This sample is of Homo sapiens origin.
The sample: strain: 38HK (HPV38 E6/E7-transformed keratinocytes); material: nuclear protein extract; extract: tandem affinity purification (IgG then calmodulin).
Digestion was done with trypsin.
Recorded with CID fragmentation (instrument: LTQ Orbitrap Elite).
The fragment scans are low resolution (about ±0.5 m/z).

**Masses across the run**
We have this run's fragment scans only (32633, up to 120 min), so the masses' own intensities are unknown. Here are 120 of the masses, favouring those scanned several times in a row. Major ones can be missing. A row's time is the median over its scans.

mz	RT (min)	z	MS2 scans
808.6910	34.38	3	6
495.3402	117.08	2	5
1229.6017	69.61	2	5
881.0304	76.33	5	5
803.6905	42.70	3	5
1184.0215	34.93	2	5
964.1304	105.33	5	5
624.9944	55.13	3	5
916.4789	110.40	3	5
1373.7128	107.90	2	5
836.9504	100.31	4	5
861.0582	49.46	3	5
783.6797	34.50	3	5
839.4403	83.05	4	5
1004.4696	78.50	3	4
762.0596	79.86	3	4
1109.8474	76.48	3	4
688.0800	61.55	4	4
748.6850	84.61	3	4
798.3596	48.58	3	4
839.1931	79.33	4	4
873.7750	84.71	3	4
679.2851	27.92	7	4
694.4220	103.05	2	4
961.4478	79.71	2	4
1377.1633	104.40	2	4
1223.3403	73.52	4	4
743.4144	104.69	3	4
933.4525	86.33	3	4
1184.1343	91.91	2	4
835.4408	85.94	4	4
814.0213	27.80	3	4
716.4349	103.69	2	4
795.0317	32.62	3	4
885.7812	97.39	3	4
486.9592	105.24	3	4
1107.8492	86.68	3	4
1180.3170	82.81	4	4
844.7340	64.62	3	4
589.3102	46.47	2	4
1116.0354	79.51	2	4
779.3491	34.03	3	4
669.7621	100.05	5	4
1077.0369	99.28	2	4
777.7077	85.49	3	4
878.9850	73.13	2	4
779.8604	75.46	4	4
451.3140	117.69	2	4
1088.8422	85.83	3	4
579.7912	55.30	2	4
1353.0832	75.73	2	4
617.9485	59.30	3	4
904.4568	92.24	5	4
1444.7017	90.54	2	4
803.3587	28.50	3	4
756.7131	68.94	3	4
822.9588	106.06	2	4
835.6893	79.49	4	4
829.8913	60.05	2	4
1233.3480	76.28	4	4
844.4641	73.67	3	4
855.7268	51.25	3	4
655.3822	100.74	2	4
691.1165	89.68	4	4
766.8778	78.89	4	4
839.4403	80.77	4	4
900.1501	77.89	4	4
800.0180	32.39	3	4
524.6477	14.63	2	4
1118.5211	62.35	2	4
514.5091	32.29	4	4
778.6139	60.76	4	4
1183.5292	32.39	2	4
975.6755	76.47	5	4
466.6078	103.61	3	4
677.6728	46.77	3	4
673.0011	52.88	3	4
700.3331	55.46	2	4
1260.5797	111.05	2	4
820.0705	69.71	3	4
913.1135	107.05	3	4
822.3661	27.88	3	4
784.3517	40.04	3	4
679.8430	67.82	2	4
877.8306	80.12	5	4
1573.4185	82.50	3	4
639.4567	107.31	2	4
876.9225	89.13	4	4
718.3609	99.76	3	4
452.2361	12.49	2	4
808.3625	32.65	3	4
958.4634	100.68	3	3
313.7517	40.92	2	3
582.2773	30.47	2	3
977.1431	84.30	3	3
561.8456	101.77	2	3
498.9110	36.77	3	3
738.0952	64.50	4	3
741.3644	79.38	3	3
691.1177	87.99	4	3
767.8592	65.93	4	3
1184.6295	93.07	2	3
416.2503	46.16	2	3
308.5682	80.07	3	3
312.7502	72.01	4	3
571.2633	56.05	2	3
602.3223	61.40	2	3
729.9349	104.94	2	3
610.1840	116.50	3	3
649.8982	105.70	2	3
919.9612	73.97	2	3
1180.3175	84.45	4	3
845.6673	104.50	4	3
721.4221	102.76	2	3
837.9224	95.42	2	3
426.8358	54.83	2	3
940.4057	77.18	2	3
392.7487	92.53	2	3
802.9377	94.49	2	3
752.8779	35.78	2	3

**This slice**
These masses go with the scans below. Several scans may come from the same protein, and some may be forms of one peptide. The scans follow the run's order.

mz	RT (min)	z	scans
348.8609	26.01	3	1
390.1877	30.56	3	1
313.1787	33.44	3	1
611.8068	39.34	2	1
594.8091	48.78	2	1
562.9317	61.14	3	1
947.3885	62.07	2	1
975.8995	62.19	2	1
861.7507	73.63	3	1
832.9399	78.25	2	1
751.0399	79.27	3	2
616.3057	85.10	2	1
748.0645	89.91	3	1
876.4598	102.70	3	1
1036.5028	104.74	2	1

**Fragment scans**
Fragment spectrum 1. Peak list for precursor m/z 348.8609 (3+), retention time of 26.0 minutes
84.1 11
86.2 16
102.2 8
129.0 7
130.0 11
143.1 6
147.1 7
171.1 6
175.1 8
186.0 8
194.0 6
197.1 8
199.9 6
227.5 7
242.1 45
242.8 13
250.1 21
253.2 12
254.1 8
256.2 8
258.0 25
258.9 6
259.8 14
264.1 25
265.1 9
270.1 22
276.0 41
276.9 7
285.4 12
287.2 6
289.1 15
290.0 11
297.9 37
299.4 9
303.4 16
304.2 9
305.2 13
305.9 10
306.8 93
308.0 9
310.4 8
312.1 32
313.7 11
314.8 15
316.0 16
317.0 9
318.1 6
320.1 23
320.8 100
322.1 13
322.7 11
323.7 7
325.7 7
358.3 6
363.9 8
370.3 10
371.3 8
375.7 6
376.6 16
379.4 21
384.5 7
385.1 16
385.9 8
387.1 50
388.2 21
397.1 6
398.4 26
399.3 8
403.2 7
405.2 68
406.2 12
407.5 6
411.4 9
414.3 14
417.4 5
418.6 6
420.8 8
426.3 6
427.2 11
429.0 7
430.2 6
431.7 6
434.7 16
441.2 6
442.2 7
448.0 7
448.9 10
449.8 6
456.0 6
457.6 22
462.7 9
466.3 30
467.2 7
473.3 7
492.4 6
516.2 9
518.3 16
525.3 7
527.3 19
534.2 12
Candidate: LRQELEEK
Estimated probability: 95%
Identified fragments:
147.1,y_1
276.0,y_2
405.2,y_3
518.3,y_4
259.8,y_4++
466.3,y_7++
270.1,b_2
527.3,b_4
264.1,b_4++
320.8,b_5++
253.2,b_2-NH3
242.1,a_2
370.3,a_3
406.2,y_3 iso1

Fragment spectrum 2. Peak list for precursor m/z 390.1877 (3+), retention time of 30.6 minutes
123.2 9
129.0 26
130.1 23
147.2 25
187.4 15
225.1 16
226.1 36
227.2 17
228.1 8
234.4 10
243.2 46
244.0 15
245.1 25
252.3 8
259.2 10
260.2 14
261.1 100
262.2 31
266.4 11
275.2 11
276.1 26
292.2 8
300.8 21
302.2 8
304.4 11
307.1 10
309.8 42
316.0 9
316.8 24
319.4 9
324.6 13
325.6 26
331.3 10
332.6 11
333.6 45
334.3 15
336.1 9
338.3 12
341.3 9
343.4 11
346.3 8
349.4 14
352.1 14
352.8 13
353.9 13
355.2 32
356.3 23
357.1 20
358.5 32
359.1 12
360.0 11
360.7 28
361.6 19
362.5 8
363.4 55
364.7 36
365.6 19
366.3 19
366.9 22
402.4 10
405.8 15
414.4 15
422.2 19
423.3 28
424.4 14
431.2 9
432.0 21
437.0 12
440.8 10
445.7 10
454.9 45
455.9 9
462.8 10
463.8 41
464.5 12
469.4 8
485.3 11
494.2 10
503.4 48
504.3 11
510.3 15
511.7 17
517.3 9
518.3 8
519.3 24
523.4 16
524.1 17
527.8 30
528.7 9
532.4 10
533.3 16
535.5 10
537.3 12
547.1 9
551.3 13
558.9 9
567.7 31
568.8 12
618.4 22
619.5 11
Candidate: (+43.01)-SKYEDEINK
Estimated probability: 85%
Identified fragments:
147.2,y_1
261.1,y_2
503.4,y_4
618.4,y_5
309.8,y_5++
259.2,b_2
422.2,b_3
551.3,b_4
333.6,b_5++
454.9,b_7++
504.3,y_4 iso1
619.5,y_5 iso1

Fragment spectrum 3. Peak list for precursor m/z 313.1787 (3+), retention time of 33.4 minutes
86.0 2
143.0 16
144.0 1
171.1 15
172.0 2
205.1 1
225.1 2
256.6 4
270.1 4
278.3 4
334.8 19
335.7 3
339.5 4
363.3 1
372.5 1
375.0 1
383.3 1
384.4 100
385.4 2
Candidate: APTLATAHR
Estimated probability: 90%
Identified fragments:
334.8,y_6++
270.1,b_3

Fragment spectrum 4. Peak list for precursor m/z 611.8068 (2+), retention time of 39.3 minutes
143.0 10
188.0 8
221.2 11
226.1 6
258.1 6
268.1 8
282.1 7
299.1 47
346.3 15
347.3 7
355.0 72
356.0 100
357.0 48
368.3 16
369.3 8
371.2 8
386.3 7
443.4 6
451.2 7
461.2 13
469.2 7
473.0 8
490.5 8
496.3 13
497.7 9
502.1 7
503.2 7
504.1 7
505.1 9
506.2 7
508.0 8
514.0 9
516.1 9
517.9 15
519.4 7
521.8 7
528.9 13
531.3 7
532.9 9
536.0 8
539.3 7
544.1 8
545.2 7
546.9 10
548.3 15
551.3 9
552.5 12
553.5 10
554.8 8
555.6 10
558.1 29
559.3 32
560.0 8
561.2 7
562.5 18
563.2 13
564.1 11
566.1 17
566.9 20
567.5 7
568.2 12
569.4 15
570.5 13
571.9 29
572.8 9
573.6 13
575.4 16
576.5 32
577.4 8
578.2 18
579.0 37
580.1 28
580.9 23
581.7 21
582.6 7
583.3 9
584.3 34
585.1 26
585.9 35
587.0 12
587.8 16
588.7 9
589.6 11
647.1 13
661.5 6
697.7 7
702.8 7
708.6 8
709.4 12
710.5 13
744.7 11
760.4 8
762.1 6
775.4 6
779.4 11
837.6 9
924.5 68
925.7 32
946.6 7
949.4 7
Candidate: (+57.02)-IQSQFTDAQK
Estimated probability: 55%
Identified fragments:
346.3,y_3
461.2,y_4
562.5,y_5
709.4,y_6
837.6,y_7
924.5,y_8
299.1,b_2
386.3,b_3
661.5,b_5
258.1,y_2-NH3
282.1,b_2-NH3
368.3,b_3-H2O
496.3,b_4-H2O

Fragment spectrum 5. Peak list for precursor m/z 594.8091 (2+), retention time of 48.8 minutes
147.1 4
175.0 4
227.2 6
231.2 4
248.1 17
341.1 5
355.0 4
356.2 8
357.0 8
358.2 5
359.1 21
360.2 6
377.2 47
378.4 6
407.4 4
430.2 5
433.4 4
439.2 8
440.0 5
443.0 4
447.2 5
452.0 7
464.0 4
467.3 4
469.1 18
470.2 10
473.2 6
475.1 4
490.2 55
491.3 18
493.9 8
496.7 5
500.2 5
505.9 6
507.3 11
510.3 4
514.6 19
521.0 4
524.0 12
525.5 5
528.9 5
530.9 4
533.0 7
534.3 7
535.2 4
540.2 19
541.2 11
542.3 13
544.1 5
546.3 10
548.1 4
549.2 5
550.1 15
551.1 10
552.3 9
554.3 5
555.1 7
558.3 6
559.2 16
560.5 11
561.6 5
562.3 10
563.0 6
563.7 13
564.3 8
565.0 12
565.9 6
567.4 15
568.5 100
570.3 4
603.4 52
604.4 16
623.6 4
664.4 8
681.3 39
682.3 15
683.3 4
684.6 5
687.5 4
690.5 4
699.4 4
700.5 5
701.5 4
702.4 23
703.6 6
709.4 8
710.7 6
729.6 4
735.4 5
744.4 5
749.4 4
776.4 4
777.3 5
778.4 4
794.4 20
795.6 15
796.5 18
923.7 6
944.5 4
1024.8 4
Candidate: EDNQVLLETK
Estimated probability: 99%
Identified fragments:
147.1,y_1
248.1,y_2
377.2,y_3
490.2,y_4
603.4,y_5
702.4,y_6
944.5,y_8
359.1,b_3
699.4,b_6
341.1,b_3-H2O
469.1,b_4-H2O
681.3,b_6-H2O
794.4,b_7-H2O
558.3,a_5
378.4,y_3 iso1
491.3,y_4 iso1
604.4,y_5 iso1
703.6,y_6 iso1

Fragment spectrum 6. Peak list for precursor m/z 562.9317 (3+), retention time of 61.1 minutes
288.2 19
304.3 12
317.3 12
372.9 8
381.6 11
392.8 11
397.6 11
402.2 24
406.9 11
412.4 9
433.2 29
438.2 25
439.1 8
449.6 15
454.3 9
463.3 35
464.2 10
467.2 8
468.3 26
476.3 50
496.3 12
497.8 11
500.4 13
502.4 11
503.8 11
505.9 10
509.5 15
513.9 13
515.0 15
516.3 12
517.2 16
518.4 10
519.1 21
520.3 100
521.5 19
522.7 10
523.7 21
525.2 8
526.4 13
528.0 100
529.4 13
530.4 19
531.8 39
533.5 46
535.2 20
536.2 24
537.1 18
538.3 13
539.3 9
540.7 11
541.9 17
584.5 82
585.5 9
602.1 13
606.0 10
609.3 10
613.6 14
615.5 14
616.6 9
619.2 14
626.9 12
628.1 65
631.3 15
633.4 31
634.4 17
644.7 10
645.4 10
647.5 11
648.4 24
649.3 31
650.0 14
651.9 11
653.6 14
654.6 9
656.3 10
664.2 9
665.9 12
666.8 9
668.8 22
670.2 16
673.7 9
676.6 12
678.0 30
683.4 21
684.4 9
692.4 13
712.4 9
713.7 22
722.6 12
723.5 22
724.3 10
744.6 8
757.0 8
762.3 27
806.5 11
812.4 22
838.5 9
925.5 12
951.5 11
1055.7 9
Candidate: DEHSETIIELSEER
Estimated probability: 99%
Identified fragments:
304.3,y_2
433.2,y_3
520.3,y_4
633.4,y_5
762.3,y_6
438.2,y_7++
653.6,y_11++
812.4,b_7
406.9,b_7++
925.5,b_8
463.3,b_8++
528.0,b_9++
584.5,b_10++
628.1,b_11++
692.4,b_12++
757.0,b_13++
634.4,y_5 iso1

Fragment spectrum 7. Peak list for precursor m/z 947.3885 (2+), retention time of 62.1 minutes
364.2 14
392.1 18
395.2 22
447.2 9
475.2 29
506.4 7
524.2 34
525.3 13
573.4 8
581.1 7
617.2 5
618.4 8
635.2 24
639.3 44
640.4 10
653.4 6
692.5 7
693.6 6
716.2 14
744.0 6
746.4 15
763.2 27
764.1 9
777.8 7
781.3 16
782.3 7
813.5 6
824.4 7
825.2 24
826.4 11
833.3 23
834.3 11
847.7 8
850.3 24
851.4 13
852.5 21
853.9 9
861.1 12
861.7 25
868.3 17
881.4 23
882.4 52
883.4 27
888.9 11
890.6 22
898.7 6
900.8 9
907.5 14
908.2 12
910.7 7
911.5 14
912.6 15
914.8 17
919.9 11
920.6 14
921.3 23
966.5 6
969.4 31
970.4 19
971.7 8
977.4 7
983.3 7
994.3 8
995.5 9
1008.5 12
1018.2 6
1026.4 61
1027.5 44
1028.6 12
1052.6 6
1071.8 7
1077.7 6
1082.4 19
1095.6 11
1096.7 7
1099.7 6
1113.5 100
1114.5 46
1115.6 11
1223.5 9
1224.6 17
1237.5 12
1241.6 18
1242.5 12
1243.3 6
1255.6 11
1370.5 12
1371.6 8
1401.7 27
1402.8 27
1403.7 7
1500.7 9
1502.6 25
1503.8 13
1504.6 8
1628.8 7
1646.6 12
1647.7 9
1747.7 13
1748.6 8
Candidate: GGGGYTC(+57.02)QSGSGWDEFTK
Estimated probability: 99%
Identified fragments:
395.2,y_3
524.2,y_4
639.3,y_5
825.2,y_6
882.4,y_7
969.4,y_8
1026.4,y_9
1113.5,y_10
1241.6,y_11
1401.7,y_12
1502.6,y_13
833.3,y_14++
890.6,y_16++
392.1,b_5
653.4,b_7
781.3,b_8
868.3,b_9
1255.6,b_13
1370.5,b_14
1646.6,b_16
1747.7,b_17
1008.5,y_9-H2O
1223.5,y_11-H2O
824.4,y_14-H2O++
475.2,b_6-H2O
635.2,b_7-H2O
763.2,b_8-H2O
850.3,b_9-H2O
908.2,b_10-NH3
994.3,b_11-H2O
1237.5,b_13-H2O
364.2,a_5
525.3,y_4 iso1
640.4,y_5 iso1
764.1,b_8-H2O iso1
782.3,b_8 iso1
826.4,y_6 iso1
851.4,b_9-H2O iso1
883.4,y_7 iso1
970.4,y_8 iso1
1027.5,y_9 iso1
1114.5,y_10 iso1
1242.5,y_11 iso1
1371.6,b_14 iso1
1402.8,y_12 iso1
1647.7,b_16 iso1
1748.6,b_17 iso1

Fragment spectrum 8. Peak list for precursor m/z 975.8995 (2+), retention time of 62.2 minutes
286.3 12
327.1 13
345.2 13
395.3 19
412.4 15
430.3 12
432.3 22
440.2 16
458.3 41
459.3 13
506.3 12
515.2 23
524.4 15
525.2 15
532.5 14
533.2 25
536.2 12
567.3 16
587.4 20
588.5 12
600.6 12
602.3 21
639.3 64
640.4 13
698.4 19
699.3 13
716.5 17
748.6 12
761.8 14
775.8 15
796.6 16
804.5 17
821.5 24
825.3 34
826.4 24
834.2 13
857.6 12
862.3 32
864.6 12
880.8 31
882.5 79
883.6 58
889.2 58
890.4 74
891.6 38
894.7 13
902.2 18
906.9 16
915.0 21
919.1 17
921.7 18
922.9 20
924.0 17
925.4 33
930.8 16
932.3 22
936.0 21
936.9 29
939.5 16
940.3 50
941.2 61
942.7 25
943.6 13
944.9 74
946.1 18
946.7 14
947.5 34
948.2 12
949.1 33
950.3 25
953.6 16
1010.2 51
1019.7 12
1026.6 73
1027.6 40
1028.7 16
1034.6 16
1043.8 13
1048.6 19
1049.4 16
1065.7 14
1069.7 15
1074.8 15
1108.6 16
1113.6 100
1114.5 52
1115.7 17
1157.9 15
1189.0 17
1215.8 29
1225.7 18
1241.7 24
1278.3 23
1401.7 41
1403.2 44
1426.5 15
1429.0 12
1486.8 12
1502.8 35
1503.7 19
Candidate: (+57.02)-GGGGYTC(+57.02)QSGSGWDEFTK
Estimated probability: 35%
Identified fragments:
395.3,y_3
524.4,y_4
639.3,y_5
825.3,y_6
882.5,y_7
1026.6,y_9
1113.6,y_10
1241.7,y_11
1401.7,y_12
1502.8,y_13
862.3,y_15++
890.4,y_16++
919.1,y_17++
286.3,b_4
925.4,b_9
821.5,b_8-NH3
1108.6,b_12-H2O
640.4,y_5 iso1
1027.6,y_9 iso1
1114.5,y_10 iso1
1503.7,y_13 iso1

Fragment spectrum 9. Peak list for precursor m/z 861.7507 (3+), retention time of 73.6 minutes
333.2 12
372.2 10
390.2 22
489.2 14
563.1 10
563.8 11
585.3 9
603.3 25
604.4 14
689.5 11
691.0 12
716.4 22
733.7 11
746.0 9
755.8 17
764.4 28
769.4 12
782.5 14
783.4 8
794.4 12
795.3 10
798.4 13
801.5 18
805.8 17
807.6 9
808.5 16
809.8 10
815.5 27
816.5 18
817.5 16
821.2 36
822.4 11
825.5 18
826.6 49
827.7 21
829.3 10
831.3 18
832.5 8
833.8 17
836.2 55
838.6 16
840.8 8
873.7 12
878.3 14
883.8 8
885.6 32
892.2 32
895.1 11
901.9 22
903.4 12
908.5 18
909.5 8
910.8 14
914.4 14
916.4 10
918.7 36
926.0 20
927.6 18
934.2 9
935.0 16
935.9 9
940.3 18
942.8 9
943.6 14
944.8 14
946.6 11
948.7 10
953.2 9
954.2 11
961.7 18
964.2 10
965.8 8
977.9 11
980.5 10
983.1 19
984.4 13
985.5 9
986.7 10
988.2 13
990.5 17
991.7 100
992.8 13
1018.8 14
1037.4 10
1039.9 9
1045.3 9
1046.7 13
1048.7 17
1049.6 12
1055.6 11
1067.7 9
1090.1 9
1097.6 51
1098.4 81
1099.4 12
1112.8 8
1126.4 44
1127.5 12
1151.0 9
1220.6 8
Candidate: (+42.01)-AGGHC(+57.02)GSFPAAAAGSGEIVQLNVGGTR
Estimated probability: 90%
Identified fragments:
333.2,y_3
390.2,y_4
489.2,y_5
603.3,y_6
716.4,y_7
836.2,y_18++
984.4,b_10
764.4,b_17++
821.2,b_18++
1097.6,b_23++
372.2,y_4-H2O
585.3,y_6-H2O
1037.4,b_11-H2O
1126.4,b_12 or b_24++
985.5,b_10 iso1

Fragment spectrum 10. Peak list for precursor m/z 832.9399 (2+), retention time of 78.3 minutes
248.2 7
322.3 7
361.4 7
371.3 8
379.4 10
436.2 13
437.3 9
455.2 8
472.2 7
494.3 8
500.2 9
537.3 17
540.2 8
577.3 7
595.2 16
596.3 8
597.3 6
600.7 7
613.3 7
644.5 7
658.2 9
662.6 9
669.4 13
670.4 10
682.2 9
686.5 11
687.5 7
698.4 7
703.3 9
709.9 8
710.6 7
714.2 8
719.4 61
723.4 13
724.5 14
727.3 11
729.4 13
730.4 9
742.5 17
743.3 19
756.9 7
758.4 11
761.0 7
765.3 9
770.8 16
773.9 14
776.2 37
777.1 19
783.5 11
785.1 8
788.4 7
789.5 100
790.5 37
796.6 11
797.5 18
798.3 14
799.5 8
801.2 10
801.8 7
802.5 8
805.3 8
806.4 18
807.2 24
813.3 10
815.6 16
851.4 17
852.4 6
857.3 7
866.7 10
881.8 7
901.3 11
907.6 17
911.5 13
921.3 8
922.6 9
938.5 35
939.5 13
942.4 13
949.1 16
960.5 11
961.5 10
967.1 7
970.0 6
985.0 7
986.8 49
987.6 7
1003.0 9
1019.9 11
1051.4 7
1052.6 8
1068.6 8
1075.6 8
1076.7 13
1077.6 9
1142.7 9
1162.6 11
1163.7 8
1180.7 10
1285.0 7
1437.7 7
Candidate: unknown

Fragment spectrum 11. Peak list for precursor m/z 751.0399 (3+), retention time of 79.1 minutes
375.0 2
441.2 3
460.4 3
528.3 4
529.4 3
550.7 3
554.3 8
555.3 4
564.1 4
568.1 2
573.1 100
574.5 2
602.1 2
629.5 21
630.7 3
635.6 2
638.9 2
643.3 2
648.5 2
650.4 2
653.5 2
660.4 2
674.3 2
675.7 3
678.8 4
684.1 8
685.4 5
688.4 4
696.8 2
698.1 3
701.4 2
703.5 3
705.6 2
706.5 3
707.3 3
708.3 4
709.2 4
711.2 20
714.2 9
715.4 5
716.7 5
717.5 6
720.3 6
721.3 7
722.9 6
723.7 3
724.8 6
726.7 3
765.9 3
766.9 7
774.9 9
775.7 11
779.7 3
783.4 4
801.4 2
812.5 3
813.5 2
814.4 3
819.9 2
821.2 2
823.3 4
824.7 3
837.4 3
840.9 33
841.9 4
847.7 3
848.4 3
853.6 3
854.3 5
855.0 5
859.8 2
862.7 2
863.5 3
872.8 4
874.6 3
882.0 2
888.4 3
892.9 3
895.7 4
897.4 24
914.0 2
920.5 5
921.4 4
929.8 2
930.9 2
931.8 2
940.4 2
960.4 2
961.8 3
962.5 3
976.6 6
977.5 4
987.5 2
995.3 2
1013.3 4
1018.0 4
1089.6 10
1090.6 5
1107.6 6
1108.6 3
Candidate: ESLELMQYLPQHTIETYR
Estimated probability: 99%
Identified fragments:
573.1,y_9++
629.5,y_10++
711.2,y_11++
774.9,y_12++
840.9,y_13++
897.4,y_14++
1107.6,b_9
1089.6,b_9-H2O
1090.6,b_9-H2O iso1
1108.6,b_9 iso1

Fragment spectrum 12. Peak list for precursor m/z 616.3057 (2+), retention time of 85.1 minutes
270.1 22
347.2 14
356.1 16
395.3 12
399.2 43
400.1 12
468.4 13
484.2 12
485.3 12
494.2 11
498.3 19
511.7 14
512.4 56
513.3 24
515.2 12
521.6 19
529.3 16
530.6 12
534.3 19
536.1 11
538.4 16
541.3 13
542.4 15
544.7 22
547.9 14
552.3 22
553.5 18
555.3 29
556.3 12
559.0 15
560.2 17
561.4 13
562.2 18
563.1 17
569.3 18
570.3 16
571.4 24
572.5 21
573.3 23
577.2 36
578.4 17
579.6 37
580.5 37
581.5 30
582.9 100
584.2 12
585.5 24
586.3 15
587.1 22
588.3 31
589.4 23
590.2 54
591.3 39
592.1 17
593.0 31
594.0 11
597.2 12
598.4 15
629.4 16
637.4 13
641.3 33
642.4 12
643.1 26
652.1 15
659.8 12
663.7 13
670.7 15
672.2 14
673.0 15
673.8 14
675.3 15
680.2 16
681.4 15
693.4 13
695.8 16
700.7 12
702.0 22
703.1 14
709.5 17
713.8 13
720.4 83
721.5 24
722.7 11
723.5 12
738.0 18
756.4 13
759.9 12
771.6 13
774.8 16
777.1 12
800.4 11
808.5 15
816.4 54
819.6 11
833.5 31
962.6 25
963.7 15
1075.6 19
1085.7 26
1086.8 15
Candidate: (+43.01)-IIEIEDEAEK
Estimated probability: 90%
Identified fragments:
347.2,y_3
591.3,y_5
720.4,y_6
833.5,y_7
962.6,y_8
1075.6,y_9
399.2,b_3
512.4,b_4
641.3,b_5
756.4,b_6
1085.7,b_9
400.1,b_3 iso1
513.3,b_4 iso1
642.4,b_5 iso1
721.5,y_6 iso1
963.7,y_8 iso1
1086.8,b_9 iso1

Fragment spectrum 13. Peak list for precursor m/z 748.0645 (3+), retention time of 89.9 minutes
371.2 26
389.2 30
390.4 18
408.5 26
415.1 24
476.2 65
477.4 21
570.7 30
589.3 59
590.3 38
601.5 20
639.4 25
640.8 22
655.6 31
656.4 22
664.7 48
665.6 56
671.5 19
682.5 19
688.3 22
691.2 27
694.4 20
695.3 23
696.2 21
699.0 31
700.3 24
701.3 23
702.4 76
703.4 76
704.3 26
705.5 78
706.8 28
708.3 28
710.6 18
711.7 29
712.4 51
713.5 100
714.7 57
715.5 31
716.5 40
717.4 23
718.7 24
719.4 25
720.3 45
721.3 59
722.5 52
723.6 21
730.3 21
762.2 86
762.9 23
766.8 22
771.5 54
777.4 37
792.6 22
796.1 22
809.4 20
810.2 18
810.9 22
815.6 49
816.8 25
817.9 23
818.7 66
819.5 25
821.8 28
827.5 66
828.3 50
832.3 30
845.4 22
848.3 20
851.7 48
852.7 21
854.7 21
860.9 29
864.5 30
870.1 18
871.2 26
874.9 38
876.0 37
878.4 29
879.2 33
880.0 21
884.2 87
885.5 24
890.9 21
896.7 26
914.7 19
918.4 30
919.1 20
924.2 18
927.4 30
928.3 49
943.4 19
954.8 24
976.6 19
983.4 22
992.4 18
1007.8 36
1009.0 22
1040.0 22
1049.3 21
Candidate: EVEENEALREEVILLSELK
Estimated probability: 99%
Identified fragments:
389.2,y_3
476.2,y_4
589.3,y_5
702.4,y_6
815.6,y_7
914.7,y_8
721.3,y_12++
821.8,y_14++
878.4,y_15++
1007.8,y_17++
730.3,b_6
827.5,b_14++
884.2,b_15++
927.4,b_16++
664.7,b_11++ or y_11++
477.4,y_4 iso1
816.8,y_7 iso1

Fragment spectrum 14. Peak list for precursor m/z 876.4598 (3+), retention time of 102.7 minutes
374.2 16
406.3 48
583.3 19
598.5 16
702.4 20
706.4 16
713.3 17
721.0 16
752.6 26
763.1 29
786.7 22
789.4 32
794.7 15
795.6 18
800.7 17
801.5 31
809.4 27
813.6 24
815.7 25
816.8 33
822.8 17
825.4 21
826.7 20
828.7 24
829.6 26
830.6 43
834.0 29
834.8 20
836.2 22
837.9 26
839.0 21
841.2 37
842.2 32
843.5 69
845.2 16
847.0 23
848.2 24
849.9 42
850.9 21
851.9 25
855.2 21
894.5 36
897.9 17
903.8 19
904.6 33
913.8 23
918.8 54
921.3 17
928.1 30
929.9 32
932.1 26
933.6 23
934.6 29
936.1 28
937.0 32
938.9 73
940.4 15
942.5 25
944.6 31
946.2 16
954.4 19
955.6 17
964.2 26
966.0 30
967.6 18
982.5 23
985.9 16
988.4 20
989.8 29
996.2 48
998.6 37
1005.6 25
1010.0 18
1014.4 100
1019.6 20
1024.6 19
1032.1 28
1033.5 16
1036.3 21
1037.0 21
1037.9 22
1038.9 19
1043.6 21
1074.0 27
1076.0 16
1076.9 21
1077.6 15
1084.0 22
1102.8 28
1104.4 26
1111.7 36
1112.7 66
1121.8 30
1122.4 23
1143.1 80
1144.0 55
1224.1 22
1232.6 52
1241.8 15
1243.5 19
Candidate: IIC(+57.02)TITPVSFDETLTALQFASTAK
Estimated probability: 90%
Identified fragments:
406.3,y_4
1014.4,y_19++
702.4,b_6
938.9,b_17++
1076.0,b_19++
1111.7,b_20++
583.3,b_5-H2O

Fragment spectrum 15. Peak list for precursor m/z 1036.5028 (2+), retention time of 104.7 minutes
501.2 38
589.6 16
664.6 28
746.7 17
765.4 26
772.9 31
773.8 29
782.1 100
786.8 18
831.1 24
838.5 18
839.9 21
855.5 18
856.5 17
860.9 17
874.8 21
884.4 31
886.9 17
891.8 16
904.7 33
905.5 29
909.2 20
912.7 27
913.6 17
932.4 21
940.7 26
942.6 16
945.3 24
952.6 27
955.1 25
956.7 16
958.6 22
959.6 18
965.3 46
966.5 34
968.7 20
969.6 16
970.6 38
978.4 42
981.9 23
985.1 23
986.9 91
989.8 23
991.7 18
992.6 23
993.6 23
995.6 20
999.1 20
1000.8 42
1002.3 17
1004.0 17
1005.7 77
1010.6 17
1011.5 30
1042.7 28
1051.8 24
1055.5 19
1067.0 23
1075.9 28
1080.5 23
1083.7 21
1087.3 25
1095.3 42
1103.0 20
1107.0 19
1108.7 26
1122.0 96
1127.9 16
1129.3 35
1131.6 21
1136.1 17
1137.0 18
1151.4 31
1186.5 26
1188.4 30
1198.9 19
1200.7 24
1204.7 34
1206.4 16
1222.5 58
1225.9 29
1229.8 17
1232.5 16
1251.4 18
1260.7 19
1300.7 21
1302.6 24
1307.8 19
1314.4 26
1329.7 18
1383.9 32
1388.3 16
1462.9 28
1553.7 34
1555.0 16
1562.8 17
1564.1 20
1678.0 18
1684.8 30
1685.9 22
Candidate: (+43.01)-GFFDPNTEENLTYLQLK
Estimated probability: 80%
Identified fragments:
501.2,y_4
664.6,y_5
765.4,y_6
992.6,y_8
1562.8,y_13
782.1,y_13++
1678.0,y_14
986.9,y_16++
1080.5,b_9
1684.8,b_14
1553.7,b_13-H2O
1685.9,b_14 iso1

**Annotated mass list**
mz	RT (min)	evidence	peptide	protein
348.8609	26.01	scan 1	LRQELEEK	CCDC88A (or a close relative)
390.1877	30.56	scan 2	(+43.01)-SKYEDEINK	KRT77 (or a close relative)
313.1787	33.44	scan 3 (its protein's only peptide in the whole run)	APTLATAHR	SLC43A2 (rests on one peptide)
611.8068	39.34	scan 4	(+57.02)-IQSQFTDAQK (uncertain)	DSP, if the peptide is right
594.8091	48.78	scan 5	EDNQVLLETK	CCDC88A
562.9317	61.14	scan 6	DEHSETIIELSEER	CCDC88A
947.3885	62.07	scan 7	GGGGYTC(+57.02)QSGSGWDEFTK	DSP
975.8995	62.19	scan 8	(+57.02)-GGGGYTC(+57.02)QSGSGWDEFTK (only a guess)	DSP, if the peptide is right
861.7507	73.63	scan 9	(+42.01)-AGGHC(+57.02)GSFPAAAAGSGEIVQLNVGGTR	KCTD3
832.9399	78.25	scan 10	no label	-
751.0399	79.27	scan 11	ESLELMQYLPQHTIETYR	TP63
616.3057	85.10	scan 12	(+43.01)-IIEIEDEAEK	TRIM29
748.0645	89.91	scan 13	EVEENEALREEVILLSELK	CENPE
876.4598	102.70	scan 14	IIC(+57.02)TITPVSFDETLTALQFASTAK	CENPE
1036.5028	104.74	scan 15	(+43.01)-GFFDPNTEENLTYLQLK (uncertain)	DSP, if the peptide is right

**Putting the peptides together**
- Scans 1, 5 and 6: 3 peptides of Girdin (CCDC88A, Q3V6T2). These scans cover residues 205-218, 263-270 and 351-360 of its 1871 residues. 1 of the peptides could also come from a close relative.
- Scans 13 and 14: 2 peptides of Centromere-associated protein E (CENPE, Q02224). These scans cover residues 304-327 and 732-750 of its 2701 residues.